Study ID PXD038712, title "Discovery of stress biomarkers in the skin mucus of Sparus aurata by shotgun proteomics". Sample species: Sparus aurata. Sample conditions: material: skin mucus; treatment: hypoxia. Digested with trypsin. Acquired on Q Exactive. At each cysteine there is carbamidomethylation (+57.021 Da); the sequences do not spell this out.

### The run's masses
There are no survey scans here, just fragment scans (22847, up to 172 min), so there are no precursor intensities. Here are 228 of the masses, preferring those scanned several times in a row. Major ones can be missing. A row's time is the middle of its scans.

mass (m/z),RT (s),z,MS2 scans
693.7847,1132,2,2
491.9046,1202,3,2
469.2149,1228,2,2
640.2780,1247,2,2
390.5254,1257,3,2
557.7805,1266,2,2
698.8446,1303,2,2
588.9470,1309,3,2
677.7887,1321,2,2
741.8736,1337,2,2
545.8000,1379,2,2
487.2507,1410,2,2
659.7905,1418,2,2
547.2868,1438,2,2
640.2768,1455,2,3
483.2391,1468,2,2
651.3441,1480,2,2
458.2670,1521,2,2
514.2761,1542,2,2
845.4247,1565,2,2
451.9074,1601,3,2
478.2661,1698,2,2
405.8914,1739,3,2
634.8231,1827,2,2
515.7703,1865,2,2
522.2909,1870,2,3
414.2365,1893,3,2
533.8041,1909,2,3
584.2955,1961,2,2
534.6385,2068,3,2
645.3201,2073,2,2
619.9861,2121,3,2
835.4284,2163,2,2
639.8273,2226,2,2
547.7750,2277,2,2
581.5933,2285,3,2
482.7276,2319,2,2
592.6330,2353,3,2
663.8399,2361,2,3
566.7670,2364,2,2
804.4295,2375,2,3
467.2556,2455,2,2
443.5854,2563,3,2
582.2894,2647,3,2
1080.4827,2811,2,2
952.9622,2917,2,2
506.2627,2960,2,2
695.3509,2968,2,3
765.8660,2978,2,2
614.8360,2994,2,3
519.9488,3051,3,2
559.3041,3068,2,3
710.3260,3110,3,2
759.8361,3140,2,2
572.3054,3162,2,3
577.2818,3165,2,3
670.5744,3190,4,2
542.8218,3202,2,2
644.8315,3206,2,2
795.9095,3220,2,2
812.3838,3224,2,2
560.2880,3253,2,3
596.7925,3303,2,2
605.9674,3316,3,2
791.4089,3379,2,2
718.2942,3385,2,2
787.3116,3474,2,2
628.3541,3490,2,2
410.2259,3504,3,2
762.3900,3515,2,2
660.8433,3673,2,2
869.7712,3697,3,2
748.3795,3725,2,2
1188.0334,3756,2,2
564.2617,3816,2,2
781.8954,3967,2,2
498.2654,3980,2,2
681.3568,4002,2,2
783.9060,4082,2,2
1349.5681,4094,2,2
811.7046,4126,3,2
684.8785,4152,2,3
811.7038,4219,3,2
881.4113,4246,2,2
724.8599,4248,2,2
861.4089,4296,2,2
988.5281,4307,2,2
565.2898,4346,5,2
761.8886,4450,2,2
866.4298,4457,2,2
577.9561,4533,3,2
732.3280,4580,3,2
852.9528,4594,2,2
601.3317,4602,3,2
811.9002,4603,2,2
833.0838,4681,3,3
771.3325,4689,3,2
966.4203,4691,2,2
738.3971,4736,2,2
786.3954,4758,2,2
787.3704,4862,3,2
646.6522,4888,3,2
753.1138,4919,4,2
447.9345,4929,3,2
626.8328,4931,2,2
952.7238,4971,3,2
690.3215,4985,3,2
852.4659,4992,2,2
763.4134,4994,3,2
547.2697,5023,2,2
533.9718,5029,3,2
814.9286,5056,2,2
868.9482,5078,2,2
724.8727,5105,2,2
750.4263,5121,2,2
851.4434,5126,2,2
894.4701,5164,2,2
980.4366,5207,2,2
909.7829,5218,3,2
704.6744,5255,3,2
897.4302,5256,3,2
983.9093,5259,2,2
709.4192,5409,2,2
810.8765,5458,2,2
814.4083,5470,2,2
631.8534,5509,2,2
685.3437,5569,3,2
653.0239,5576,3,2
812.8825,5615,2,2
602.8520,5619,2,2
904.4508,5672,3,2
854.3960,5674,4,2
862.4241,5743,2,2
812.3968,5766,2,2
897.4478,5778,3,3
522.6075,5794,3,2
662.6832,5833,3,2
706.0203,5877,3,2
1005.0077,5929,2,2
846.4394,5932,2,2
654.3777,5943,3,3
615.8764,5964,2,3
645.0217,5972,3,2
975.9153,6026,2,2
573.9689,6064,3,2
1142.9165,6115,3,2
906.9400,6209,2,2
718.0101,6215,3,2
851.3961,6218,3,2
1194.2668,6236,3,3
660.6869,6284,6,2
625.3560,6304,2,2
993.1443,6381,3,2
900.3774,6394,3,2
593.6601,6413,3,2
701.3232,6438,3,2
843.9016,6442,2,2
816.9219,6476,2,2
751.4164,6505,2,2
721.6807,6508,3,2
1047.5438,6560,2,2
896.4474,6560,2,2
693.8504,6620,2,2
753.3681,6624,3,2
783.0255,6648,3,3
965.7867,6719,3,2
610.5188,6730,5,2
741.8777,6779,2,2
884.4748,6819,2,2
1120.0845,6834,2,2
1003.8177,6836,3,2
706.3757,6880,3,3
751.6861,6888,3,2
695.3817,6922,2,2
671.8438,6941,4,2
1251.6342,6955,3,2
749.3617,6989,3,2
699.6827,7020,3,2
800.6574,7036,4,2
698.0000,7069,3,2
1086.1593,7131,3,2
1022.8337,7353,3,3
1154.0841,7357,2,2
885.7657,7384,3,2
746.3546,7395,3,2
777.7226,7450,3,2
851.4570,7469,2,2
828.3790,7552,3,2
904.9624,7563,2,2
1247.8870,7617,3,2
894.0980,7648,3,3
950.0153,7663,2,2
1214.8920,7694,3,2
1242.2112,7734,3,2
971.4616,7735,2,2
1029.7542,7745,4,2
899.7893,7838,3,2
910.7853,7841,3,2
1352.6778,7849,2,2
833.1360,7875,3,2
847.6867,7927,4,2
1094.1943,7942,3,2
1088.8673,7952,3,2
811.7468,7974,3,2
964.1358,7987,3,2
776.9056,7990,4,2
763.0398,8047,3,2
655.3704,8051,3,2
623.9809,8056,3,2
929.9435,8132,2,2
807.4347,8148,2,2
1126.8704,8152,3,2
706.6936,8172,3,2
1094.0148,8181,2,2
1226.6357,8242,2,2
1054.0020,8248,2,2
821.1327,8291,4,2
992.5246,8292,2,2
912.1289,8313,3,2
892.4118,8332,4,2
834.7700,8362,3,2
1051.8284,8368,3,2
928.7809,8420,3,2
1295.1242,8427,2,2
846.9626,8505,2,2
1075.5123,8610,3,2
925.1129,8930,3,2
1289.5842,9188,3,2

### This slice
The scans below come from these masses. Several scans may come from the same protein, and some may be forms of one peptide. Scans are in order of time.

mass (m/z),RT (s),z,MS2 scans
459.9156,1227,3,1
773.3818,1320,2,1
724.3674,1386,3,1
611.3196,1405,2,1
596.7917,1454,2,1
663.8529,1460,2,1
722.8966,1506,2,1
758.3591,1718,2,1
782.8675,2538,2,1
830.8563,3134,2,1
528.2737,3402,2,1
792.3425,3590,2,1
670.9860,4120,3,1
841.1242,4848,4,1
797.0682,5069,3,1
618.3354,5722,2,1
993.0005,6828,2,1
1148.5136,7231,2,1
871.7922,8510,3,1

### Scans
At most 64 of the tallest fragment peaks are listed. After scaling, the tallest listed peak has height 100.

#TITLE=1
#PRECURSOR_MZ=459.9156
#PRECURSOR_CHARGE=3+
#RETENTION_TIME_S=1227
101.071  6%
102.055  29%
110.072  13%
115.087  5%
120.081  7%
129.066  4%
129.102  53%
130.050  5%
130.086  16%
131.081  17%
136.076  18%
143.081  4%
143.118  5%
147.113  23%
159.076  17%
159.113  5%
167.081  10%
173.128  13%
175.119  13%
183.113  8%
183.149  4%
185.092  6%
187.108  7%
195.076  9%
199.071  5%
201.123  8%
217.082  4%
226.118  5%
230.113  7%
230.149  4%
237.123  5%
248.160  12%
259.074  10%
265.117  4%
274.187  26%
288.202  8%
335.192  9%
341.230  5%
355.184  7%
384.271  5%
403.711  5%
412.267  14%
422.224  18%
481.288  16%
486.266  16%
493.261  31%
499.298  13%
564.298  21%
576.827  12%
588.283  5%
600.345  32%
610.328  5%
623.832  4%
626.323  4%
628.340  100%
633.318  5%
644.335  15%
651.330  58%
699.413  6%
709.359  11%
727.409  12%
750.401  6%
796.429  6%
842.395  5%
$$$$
Interpretation: RLAASEVSAASSTK
Confidence: 0.99
From: Echinoderm microtubule-associated protein-like 4 (LOC115597163, A0A671XS99)
Peak annotations: imm(E) = 102.055; int(AA-28) = 115.087; y1-18 = 129.102; y1-17 = 130.086; int(AS-28) = 131.081; int(AA) = 143.081; y1 = 147.113; int(AS) = 159.076; int(VS-28) = 159.113; int(VS) = 187.108; int(SE-18) = 199.071; int(SE) = 217.082; int(AAS) = 230.113; y2-18 = 230.149; y2 = 248.160; y3 = 335.192; b3 = 341.230; a4 = 384.271; b4 = 412.267; y4 = 422.224; b5-18 = 481.288; y5 = 493.261; b5 = 499.298; y6 = 564.298; a6 = 600.345; b6-18 = 610.328; b6 = 628.340; y7-18 = 633.318; y7 = 651.330; a7 = 699.413; b7 = 727.409; y8 = 750.401; b8-18 = 796.429

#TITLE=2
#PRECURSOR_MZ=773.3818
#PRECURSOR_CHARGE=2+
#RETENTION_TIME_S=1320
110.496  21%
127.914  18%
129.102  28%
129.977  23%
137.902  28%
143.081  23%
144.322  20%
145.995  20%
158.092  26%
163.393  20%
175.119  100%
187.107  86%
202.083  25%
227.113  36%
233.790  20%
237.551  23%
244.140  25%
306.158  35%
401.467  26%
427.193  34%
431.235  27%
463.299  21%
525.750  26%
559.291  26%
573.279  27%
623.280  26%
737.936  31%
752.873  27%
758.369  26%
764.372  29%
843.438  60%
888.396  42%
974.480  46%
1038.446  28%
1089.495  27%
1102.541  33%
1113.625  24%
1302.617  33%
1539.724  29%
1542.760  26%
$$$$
Interpretation: SRAEQMANVQNAAR
Confidence: 0.99
From: Tight junction protein 2a (zona occludens 2) (TJP2, A0A671XIC6)
Peak annotations: int(AA) = 143.081; y1-17 = 158.092; y1 = 175.119; b2-17 = 227.113; b2 = 244.140; b4-17 = 427.193; y4 = 431.235; y5 = 559.291; parent-18^2 = 764.372; y8 = 843.438; b8 = 888.396; y9 = 974.480; y10 = 1102.541; y12 = 1302.617

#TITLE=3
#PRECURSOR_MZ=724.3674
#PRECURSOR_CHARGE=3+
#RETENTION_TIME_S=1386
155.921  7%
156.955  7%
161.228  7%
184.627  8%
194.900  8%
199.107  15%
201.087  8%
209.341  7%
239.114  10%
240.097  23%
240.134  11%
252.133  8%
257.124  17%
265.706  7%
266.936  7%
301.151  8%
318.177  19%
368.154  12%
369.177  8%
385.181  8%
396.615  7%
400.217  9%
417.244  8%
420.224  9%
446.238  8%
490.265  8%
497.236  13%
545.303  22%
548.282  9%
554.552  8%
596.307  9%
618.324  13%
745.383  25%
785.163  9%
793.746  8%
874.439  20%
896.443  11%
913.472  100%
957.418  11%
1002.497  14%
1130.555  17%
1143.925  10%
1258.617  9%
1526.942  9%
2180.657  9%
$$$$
Interpretation: TPPPPQQQQQQPAAEGAVNGK
Confidence: 0.99
From: Heterogeneous nuclear ribonucleoprotein M (HNRNPM, A0A671YYM3)
Peak annotations: b2 = 199.107; int(AE) = 201.087; int(PAA) = 240.134; int(QQ) = 257.124; y3-17 = 301.151; y3 = 318.177; int(PAAE) = 369.177; int(QQQ) = 385.181; y4-17 = 400.217; y4 = 417.244; int(PPPQ) = 420.224; b5 = 490.265; int(PAAEGA) = 497.236; y6 = 545.303; int(PPPQQ) = 548.282; b6 = 618.324; y8 = 745.383; b8 = 874.439; y10-17 = 896.443; y10 = 913.472; b9 = 1002.497; b10 = 1130.555; b11 = 1258.617

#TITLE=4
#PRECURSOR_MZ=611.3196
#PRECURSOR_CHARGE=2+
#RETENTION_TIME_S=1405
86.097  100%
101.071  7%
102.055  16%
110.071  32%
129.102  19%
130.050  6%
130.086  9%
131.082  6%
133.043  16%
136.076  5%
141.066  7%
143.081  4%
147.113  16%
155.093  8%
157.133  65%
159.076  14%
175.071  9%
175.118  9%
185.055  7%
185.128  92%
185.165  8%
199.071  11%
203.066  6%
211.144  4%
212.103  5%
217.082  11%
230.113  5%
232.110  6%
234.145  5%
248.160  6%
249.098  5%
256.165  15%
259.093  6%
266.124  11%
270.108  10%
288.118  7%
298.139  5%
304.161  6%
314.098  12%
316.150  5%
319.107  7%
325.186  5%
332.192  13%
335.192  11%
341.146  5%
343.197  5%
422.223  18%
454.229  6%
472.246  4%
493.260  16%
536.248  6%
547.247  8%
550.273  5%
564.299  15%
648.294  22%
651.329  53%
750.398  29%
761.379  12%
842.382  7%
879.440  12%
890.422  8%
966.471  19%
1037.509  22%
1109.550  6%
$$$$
Against scan 1, this peptide measures about 156.10 Da lighter. The peaks in common include scan 1's y1, y2, y3, y4, y5, y6, y7 and y8. Shifted by that mass: that scan's b3 to 185.128 (b2 here), b4 to 256.165 (b3 here), b5 to 343.197 (b4 here).
Interpretation: LAASEVSAASSTK
Confidence: 0.99
From: Echinoderm microtubule-associated protein-like 4 (LOC115597163, A0A671XS99)
Peak annotations: imm(L/I) = 86.097; imm(E) = 102.055; y1-18 = 129.102; y1-17 = 130.086; int(AS-28) = 131.082; int(AS-18) = 141.066; int(AA) = 143.081; y1 = 147.113; a2 = 157.133; int(AS) = 159.076; int(SS) = 175.071; b2 = 185.128; int(SE-18) = 199.071; int(AAS-18) = 212.103; int(SE) = 217.082; int(AAS) = 230.113; y2 = 248.160; b3 = 256.165; int(ASE-18) = 270.108; int(ASE) = 288.118; int(SEV-18) = 298.139; int(SEV) = 316.150; b4-18 = 325.186; y3 = 335.192; b4 = 343.197; y4 = 422.223; b5-18 = 454.229; y5 = 493.260; y6 = 564.299; y7 = 651.329; y8 = 750.398; y9 = 879.440; y10 = 966.471; y11 = 1037.509
Likely also present: DSEELTNEER (2+), giving y1 = 175.118; b2 = 203.066; y2 = 304.161; y4 = 547.247; y5 = 648.294; y6 = 761.379; y7 = 890.422

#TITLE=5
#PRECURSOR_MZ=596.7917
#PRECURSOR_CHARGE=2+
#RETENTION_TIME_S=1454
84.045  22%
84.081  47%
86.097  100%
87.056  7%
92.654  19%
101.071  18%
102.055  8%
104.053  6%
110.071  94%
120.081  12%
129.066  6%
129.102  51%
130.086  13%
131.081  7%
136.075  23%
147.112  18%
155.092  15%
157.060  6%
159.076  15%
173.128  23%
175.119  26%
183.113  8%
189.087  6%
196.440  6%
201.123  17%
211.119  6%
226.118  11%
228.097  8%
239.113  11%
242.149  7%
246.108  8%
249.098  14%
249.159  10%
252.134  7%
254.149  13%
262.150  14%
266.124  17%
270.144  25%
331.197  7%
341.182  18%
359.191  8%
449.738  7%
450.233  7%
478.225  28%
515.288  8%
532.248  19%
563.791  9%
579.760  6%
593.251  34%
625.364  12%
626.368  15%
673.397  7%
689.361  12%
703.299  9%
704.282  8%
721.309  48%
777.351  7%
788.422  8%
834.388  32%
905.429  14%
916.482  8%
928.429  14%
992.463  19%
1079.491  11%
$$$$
Interpretation: LSSALQDSESR
Confidence: 0.99
From: peptidylprolyl isomerase (FKBP15, A0A671YV90)
Peak annotations: imm(E-18) = 84.045; imm(L/I) = 86.097; imm(Q) = 101.071; imm(E) = 102.055; int(SA-28) = 131.081; int(SA) = 159.076; a2 = 173.128; y1 = 175.119; b2-18 = 183.113; b2 = 201.123; int(SSA-18) = 228.097; int(LQ) = 242.149; int(SSA) = 246.108; y2 = 262.150; b3-18 = 270.144; a4 = 331.197; b4-18 = 341.182; b4 = 359.191; y4 = 478.225; y5 = 593.251; y6-18 = 703.299; y6-17 = 704.282; y6 = 721.309; y7 = 834.388; y8 = 905.429; y9 = 992.463; y10 = 1079.491

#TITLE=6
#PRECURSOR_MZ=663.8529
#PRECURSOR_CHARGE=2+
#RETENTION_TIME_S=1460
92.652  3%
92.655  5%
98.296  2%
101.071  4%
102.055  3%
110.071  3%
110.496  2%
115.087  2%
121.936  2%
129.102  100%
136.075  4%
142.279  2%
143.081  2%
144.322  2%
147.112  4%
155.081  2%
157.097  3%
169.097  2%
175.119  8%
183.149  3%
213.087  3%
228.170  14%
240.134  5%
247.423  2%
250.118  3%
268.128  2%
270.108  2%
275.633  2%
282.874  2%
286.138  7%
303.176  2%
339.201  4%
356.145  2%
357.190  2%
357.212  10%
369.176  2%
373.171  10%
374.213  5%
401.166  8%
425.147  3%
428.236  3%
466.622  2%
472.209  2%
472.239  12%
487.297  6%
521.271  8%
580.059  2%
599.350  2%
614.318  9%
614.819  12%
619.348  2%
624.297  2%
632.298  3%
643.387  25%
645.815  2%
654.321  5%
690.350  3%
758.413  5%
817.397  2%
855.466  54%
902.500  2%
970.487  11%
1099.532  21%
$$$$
Interpretation: VKEDPDGVIAQR
Confidence: 0.99
From: Heterogeneous nuclear ribonucleoprotein M (HNRNPM, A0A671YYM3)
Peak annotations: imm(Q) = 101.071; imm(E) = 102.055; int(GV-28) = 129.102; int(GV) = 157.097; y1 = 175.119; int(DP) = 213.087; b2 = 228.170; int(PDG) = 270.108; y2 = 303.176; b3-18 = 339.201; y3-17 = 357.190; b3 = 357.212; int(PDGV) = 369.176; int(KED) = 373.171; y3 = 374.213; y8^2 = 428.236; b4 = 472.239; y4 = 487.297; y11^2 = 614.318; y11^2 M+1 = 614.819; y6 = 643.387; y7 = 758.413; y8 = 855.466; y9 = 970.487; y10 = 1099.532

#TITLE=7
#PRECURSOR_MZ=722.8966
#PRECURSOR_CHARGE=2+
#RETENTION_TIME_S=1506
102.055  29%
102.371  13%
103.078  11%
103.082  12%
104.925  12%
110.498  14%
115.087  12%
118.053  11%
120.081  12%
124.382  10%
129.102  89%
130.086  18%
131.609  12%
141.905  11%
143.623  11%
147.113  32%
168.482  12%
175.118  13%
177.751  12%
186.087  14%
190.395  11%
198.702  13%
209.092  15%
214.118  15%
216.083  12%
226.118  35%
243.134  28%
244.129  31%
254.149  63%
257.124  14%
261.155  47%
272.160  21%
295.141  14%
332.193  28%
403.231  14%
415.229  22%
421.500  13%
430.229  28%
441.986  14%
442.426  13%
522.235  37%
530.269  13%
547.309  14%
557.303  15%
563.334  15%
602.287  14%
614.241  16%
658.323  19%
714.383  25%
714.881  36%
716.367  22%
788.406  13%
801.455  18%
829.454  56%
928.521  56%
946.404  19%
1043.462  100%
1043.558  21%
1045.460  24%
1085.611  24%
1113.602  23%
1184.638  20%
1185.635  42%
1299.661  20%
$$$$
Interpretation: SRANTVSLVNAANK
Confidence: 0.99
From: Thyroxine-binding globulin (LOC115581111, A0A671VUD3)
Peak annotations: y1-18 = 129.102; y1-17 = 130.086; y1 = 147.113; y2-17 = 244.129; int(NAA) = 257.124; y2 = 261.155; y3 = 332.193; y4 = 403.231; b8^2 = 415.229; b5 = 530.269; b11^2 = 557.303; parent-17^2 = 714.383; parent-17^2 M+1 = 714.881; b7 = 716.367; a8 = 801.455; b8 = 829.454; b9 = 928.521; a11 = 1085.611; b11 = 1113.602; b12 = 1184.638

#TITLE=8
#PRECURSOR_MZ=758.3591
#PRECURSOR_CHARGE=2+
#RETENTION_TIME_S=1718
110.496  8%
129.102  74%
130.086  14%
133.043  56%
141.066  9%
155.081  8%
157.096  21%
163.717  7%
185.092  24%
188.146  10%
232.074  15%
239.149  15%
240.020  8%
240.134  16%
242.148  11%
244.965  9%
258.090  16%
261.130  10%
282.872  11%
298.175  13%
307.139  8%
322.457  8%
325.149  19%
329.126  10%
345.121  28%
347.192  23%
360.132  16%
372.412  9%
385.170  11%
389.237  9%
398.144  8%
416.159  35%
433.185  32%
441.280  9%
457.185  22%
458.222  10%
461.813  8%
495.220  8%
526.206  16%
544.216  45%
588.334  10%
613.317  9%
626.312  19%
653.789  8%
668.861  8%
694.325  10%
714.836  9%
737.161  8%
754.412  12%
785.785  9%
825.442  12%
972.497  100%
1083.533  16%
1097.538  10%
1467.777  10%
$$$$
Interpretation: SPCAQPTGELQKAE
Confidence: 0.99
From: N-alpha-acetyltransferase 50 (NAA50, A0A671W5F2)
Peak annotations: imm(C(cam)) = 133.043; a2 = 157.096; b2 = 185.092; int(PCA) = 329.126; b3 = 345.121; y3 = 347.192; int(CAQ) = 360.132; int(PTGE) = 385.170; b4-18 = 398.144; b4 = 416.159; int(LQKA) = 441.280; int(PCAQ) = 457.185; y4-17 = 458.222; b5-18 = 526.206; b5 = 544.216; y5 = 588.334; int(PTGELQ) = 626.312; y13^2 = 714.836; y9 = 972.497; y10-17 = 1083.533

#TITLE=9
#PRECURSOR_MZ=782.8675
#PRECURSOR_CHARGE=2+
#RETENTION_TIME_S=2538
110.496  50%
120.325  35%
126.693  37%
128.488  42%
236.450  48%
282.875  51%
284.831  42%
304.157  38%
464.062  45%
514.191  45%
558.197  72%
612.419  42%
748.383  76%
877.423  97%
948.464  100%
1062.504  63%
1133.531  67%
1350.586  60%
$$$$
Interpretation: LTGCANAEELTTER
Confidence: 0.99
From: Sec1 family domain containing 2 (SCFD2, A0A671YBJ3)
Peak annotations: y2 = 304.157; y6 = 748.383; y7 = 877.423; y8 = 948.464; y9 = 1062.504; y10 = 1133.531; y12 = 1350.586

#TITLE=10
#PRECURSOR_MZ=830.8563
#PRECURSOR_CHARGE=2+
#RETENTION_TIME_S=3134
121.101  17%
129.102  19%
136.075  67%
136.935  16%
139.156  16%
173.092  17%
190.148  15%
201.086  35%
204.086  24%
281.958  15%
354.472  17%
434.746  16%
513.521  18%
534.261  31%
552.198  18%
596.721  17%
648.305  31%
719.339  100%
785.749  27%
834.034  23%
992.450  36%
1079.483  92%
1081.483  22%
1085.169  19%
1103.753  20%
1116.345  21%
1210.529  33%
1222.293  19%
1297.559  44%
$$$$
Interpretation: EAYSMSCIANGGTSGR
Confidence: 0.99
From: Echinoderm microtubule-associated protein-like 4 (LOC115597163, A0A671XS99)
Peak annotations: imm(Y) = 136.075; a2 = 173.092; b2 = 201.086; y6 = 534.261; y7 = 648.305; y8 = 719.339; y10 = 992.450; y11 = 1079.483; y12 = 1210.529; y13 = 1297.559

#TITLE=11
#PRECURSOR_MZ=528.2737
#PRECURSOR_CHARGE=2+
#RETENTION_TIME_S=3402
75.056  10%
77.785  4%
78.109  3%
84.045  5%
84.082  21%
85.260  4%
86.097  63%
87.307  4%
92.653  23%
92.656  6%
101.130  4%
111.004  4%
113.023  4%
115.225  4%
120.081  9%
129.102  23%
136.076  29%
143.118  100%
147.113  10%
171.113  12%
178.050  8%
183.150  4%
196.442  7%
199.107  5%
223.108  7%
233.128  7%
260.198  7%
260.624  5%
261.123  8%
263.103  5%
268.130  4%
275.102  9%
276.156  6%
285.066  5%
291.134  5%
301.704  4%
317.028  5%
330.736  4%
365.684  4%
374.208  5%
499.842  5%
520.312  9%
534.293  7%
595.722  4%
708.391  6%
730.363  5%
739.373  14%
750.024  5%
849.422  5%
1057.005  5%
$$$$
Interpretation: KSTGSM[+15.9949]SITK
Confidence: 0.50
From: Chromatin assembly factor 1, subunit A (p150) (chaf1a, A0A671TL52), if the peptide is right
Peak annotations: imm(K-17) = 84.082; imm(L/I) = 86.097; y1-18 = 129.102; y1 = 147.113; b2-17 = 199.107; b4 = 374.208; y7 = 739.373

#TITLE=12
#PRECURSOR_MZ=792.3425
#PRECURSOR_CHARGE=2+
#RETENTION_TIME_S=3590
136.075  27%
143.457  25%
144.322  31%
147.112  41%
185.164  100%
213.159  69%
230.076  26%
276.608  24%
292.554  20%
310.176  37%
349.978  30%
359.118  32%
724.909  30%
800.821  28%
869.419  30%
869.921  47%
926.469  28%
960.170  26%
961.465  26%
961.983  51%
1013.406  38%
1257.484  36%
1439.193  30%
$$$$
Interpretation: VLNDECDQNWYK
Confidence: 0.90
From: Growth factor receptor-bound protein 2b (GRB2, A0A671TWF0)
Peak annotations: imm(Y) = 136.075; y1 = 147.112; a2 = 185.164; b2 = 213.159; int(ND) = 230.076; y2 = 310.176; int(NDE) = 359.118; y7 = 1013.406; y9 = 1257.484

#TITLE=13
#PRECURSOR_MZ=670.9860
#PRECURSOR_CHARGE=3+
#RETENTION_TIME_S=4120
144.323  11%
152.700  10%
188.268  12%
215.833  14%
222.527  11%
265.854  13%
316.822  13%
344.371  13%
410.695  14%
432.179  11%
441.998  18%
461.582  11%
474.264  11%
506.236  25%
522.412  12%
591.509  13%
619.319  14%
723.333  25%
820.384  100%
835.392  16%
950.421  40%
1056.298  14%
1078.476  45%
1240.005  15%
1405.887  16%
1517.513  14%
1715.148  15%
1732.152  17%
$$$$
Interpretation: RYADLTDDQLPSCESLK
Confidence: 0.90
From: Phosphoglycerate mutase (pgam1b, A0A671TEY4)
Peak annotations: y7^2 = 410.695; b4 = 506.236; b5 = 619.319; y6 = 723.333; y7 = 820.384; b7 = 835.392; b8 = 950.421; b9 = 1078.476

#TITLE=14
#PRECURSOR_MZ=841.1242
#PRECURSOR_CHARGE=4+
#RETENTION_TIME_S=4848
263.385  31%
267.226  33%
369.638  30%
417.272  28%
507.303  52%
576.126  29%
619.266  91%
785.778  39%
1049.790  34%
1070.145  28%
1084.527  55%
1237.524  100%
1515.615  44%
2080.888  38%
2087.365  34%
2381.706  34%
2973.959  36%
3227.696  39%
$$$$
Interpretation: TNIGGKPDETAFVDNDGIYDPDCENDGKFR at M+2
Confidence: 0.50
Not ruled out: TNIGGKPDETAFVDN[+0.9840]DGIYDPDCENDGKFR at M+1 0.05
A deamidated peptide is hard to tell from a heavier isotope of the unmodified one.
From: Epithelial cell adhesion molecule (EPCAM, A0A671V6T6), if the peptide is right
Peak annotations (best match): y4 = 507.303; y10^2 = 619.266; b11 = 1084.527; y10 = 1237.524; y12 = 1515.615

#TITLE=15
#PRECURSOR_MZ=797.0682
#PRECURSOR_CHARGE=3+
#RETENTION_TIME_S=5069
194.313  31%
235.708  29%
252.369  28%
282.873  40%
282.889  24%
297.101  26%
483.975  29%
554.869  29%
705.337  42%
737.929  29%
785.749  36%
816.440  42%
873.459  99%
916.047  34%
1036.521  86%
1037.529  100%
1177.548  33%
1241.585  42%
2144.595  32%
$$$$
Interpretation: VPMKPSIEDQDIYGPNTVMVR
Confidence: 0.60
From: Tight junction protein 2a (zona occludens 2) (TJP2, A0A671XIC6), if the peptide is right
Peak annotations: y7 = 816.440; y8 = 873.459; y9 = 1036.521; y9 M+1 = 1037.529

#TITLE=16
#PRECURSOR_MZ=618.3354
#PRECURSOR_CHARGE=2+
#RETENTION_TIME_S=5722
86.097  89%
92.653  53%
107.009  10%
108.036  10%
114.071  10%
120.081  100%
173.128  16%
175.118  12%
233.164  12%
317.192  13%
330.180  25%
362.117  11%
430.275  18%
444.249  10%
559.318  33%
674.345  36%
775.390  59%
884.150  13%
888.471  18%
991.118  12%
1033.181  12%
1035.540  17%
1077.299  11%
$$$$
Interpretation: LSFLTDEIAAR
Confidence: 0.99
From: Si:dkey-17e16.9 (LOC115573718, A0A671WXM6)
Peak annotations: imm(L/I) = 86.097; imm(F) = 120.081; a2 = 173.128; y1 = 175.118; y3 = 317.192; b3-18 = 330.180; y4 = 430.275; y5 = 559.318; y6 = 674.345; y7 = 775.390; y8 = 888.471; y9 = 1035.540

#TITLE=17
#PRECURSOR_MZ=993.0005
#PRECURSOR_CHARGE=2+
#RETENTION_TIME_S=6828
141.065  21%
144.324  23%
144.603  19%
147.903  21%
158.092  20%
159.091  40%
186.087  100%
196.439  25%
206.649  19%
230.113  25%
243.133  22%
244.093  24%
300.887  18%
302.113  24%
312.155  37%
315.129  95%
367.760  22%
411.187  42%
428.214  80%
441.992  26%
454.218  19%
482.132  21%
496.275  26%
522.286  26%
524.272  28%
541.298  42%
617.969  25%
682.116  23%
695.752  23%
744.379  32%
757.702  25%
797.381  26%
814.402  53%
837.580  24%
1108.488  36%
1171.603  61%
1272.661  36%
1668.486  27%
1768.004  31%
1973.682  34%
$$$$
Interpretation: ANELLQESGKTPVDWNAL
Confidence: 0.90
From: Uracil-DNA glycosylase (UNG, A0A671XGT1)
Peak annotations: a2 = 158.092; imm(W) = 159.091; b2 = 186.087; int(EL) = 243.133; int(NE) = 244.093; int(DW) = 302.113; int(PVD) = 312.155; b3 = 315.129; b4-17 = 411.187; b4 = 428.214; b5-17 = 524.272; b5 = 541.298; y7-17 = 797.381; y7 = 814.402; b11 = 1171.603

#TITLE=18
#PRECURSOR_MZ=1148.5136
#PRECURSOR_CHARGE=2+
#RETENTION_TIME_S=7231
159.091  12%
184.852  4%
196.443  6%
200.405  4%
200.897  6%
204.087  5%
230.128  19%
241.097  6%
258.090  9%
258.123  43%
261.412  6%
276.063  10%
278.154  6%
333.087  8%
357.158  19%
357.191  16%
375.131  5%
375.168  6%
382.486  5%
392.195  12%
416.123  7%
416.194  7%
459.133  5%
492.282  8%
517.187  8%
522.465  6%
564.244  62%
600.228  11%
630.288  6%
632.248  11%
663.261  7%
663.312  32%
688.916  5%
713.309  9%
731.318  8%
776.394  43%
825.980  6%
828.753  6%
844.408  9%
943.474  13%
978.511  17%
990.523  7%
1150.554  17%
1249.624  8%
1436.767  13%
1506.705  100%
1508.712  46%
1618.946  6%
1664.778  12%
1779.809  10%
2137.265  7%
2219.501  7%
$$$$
Interpretation: WAVCDGTPCVCTILVGDNMK
Confidence: 0.99
From: Epithelial cell adhesion molecule (EPCAM, A0A671V6T6)
Peak annotations: imm(W) = 159.091; a2 = 230.128; int(PC) = 258.090; b2 = 258.123; int(CD) = 276.063; y2 = 278.154; int(CDG) = 333.087; int(PCV) = 357.158; b3 = 357.191; int(VCD) = 375.131; y3-17 = 375.168; y3 = 392.195; int(PCVC) = 517.187; y5 = 564.244; b5 = 632.248; y6 = 663.312; int(PCVCTI) = 731.318; y7 = 776.394; y9 = 990.523; y10 = 1150.554; y11 = 1249.624; y13 = 1506.705; y15 = 1664.778; y16 = 1779.809

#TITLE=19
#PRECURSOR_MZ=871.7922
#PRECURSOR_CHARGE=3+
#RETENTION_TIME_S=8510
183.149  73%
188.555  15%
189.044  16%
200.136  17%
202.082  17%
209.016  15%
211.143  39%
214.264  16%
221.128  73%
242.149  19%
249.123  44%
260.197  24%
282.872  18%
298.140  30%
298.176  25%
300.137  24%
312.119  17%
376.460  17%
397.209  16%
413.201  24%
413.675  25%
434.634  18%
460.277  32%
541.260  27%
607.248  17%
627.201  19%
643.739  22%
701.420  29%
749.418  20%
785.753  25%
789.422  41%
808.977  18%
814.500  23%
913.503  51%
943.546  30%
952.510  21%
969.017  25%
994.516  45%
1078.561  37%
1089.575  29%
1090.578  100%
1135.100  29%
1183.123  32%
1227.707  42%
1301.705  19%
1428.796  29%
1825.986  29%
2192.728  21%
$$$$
Interpretation: FTPLSDQPAEVKEDLELLQAELK
Confidence: 0.90
From: Tetraspanin (LOC115595364, A0A671YB09)
Peak annotations: a2 = 221.128; b2 = 249.123; y2 = 260.197; int(PAE) = 298.140; int(PLS) = 298.176; int(PAEV) = 397.209; int(PLSD) = 413.201; y4 = 460.277; int(PLSDQ) = 541.260; y6 = 701.420; y7 = 814.500; y8 = 943.546; y21^2 = 1183.123; y12 = 1428.796

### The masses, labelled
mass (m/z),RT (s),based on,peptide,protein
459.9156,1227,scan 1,RLAASEVSAASSTK,Echinoderm microtubule-associated protein-like 4 (A0A671XS99)
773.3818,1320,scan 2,SRAEQMANVQNAAR,TJP2
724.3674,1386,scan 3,TPPPPQQQQQQPAAEGAVNGK,HNRNPM
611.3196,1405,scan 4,LAASEVSAASSTK,Echinoderm microtubule-associated protein-like 4 (A0A671XS99)
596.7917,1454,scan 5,LSSALQDSESR,FKBP15
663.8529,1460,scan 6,VKEDPDGVIAQR,HNRNPM
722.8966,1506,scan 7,SRANTVSLVNAANK,Thyroxine-binding globulin (A0A671VUD3)
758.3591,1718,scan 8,SPCAQPTGELQKAE,NAA50
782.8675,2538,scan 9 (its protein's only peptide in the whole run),LTGCANAEELTTER,SCFD2 (rests on one peptide)
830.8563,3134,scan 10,EAYSMSCIANGGTSGR,Echinoderm microtubule-associated protein-like 4 (A0A671XS99)
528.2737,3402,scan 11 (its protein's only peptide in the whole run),KSTGSM[+15.9949]SITK (uncertain),"chaf1a, if the peptide is right (rests on one peptide)"
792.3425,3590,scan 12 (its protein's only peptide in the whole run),VLNDECDQNWYK,GRB2 (rests on one peptide)
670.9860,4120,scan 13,RYADLTDDQLPSCESLK,pgam1b
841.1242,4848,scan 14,TNIGGKPDETAFVDNDGIYDPDCENDGKFR at M+2 (uncertain),"EPCAM, if the peptide is right"
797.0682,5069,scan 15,VPMKPSIEDQDIYGPNTVMVR (uncertain),"TJP2, if the peptide is right"
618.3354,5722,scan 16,LSFLTDEIAAR,Si:dkey-17e16.9 (A0A671WXM6)
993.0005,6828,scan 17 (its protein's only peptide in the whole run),ANELLQESGKTPVDWNAL,UNG (rests on one peptide)
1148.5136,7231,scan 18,WAVCDGTPCVCTILVGDNMK,EPCAM
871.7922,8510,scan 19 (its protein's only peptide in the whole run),FTPLSDQPAEVKEDLELLQAELK,Tetraspanin (A0A671YB09) (rests on one peptide)

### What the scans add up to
- Scans 1, 4 and 10: 3 peptides of Echinoderm microtubule-associated protein-like 4 (LOC115597163, A0A671XS99). These scans cover residues 51-64 and 77-92 of its 997 residues.
- Scans 3 and 6: 2 peptides of Heterogeneous nuclear ribonucleoprotein M (HNRNPM, A0A671YYM3). These scans cover residues 19-39 and 144-155 of its 702 residues.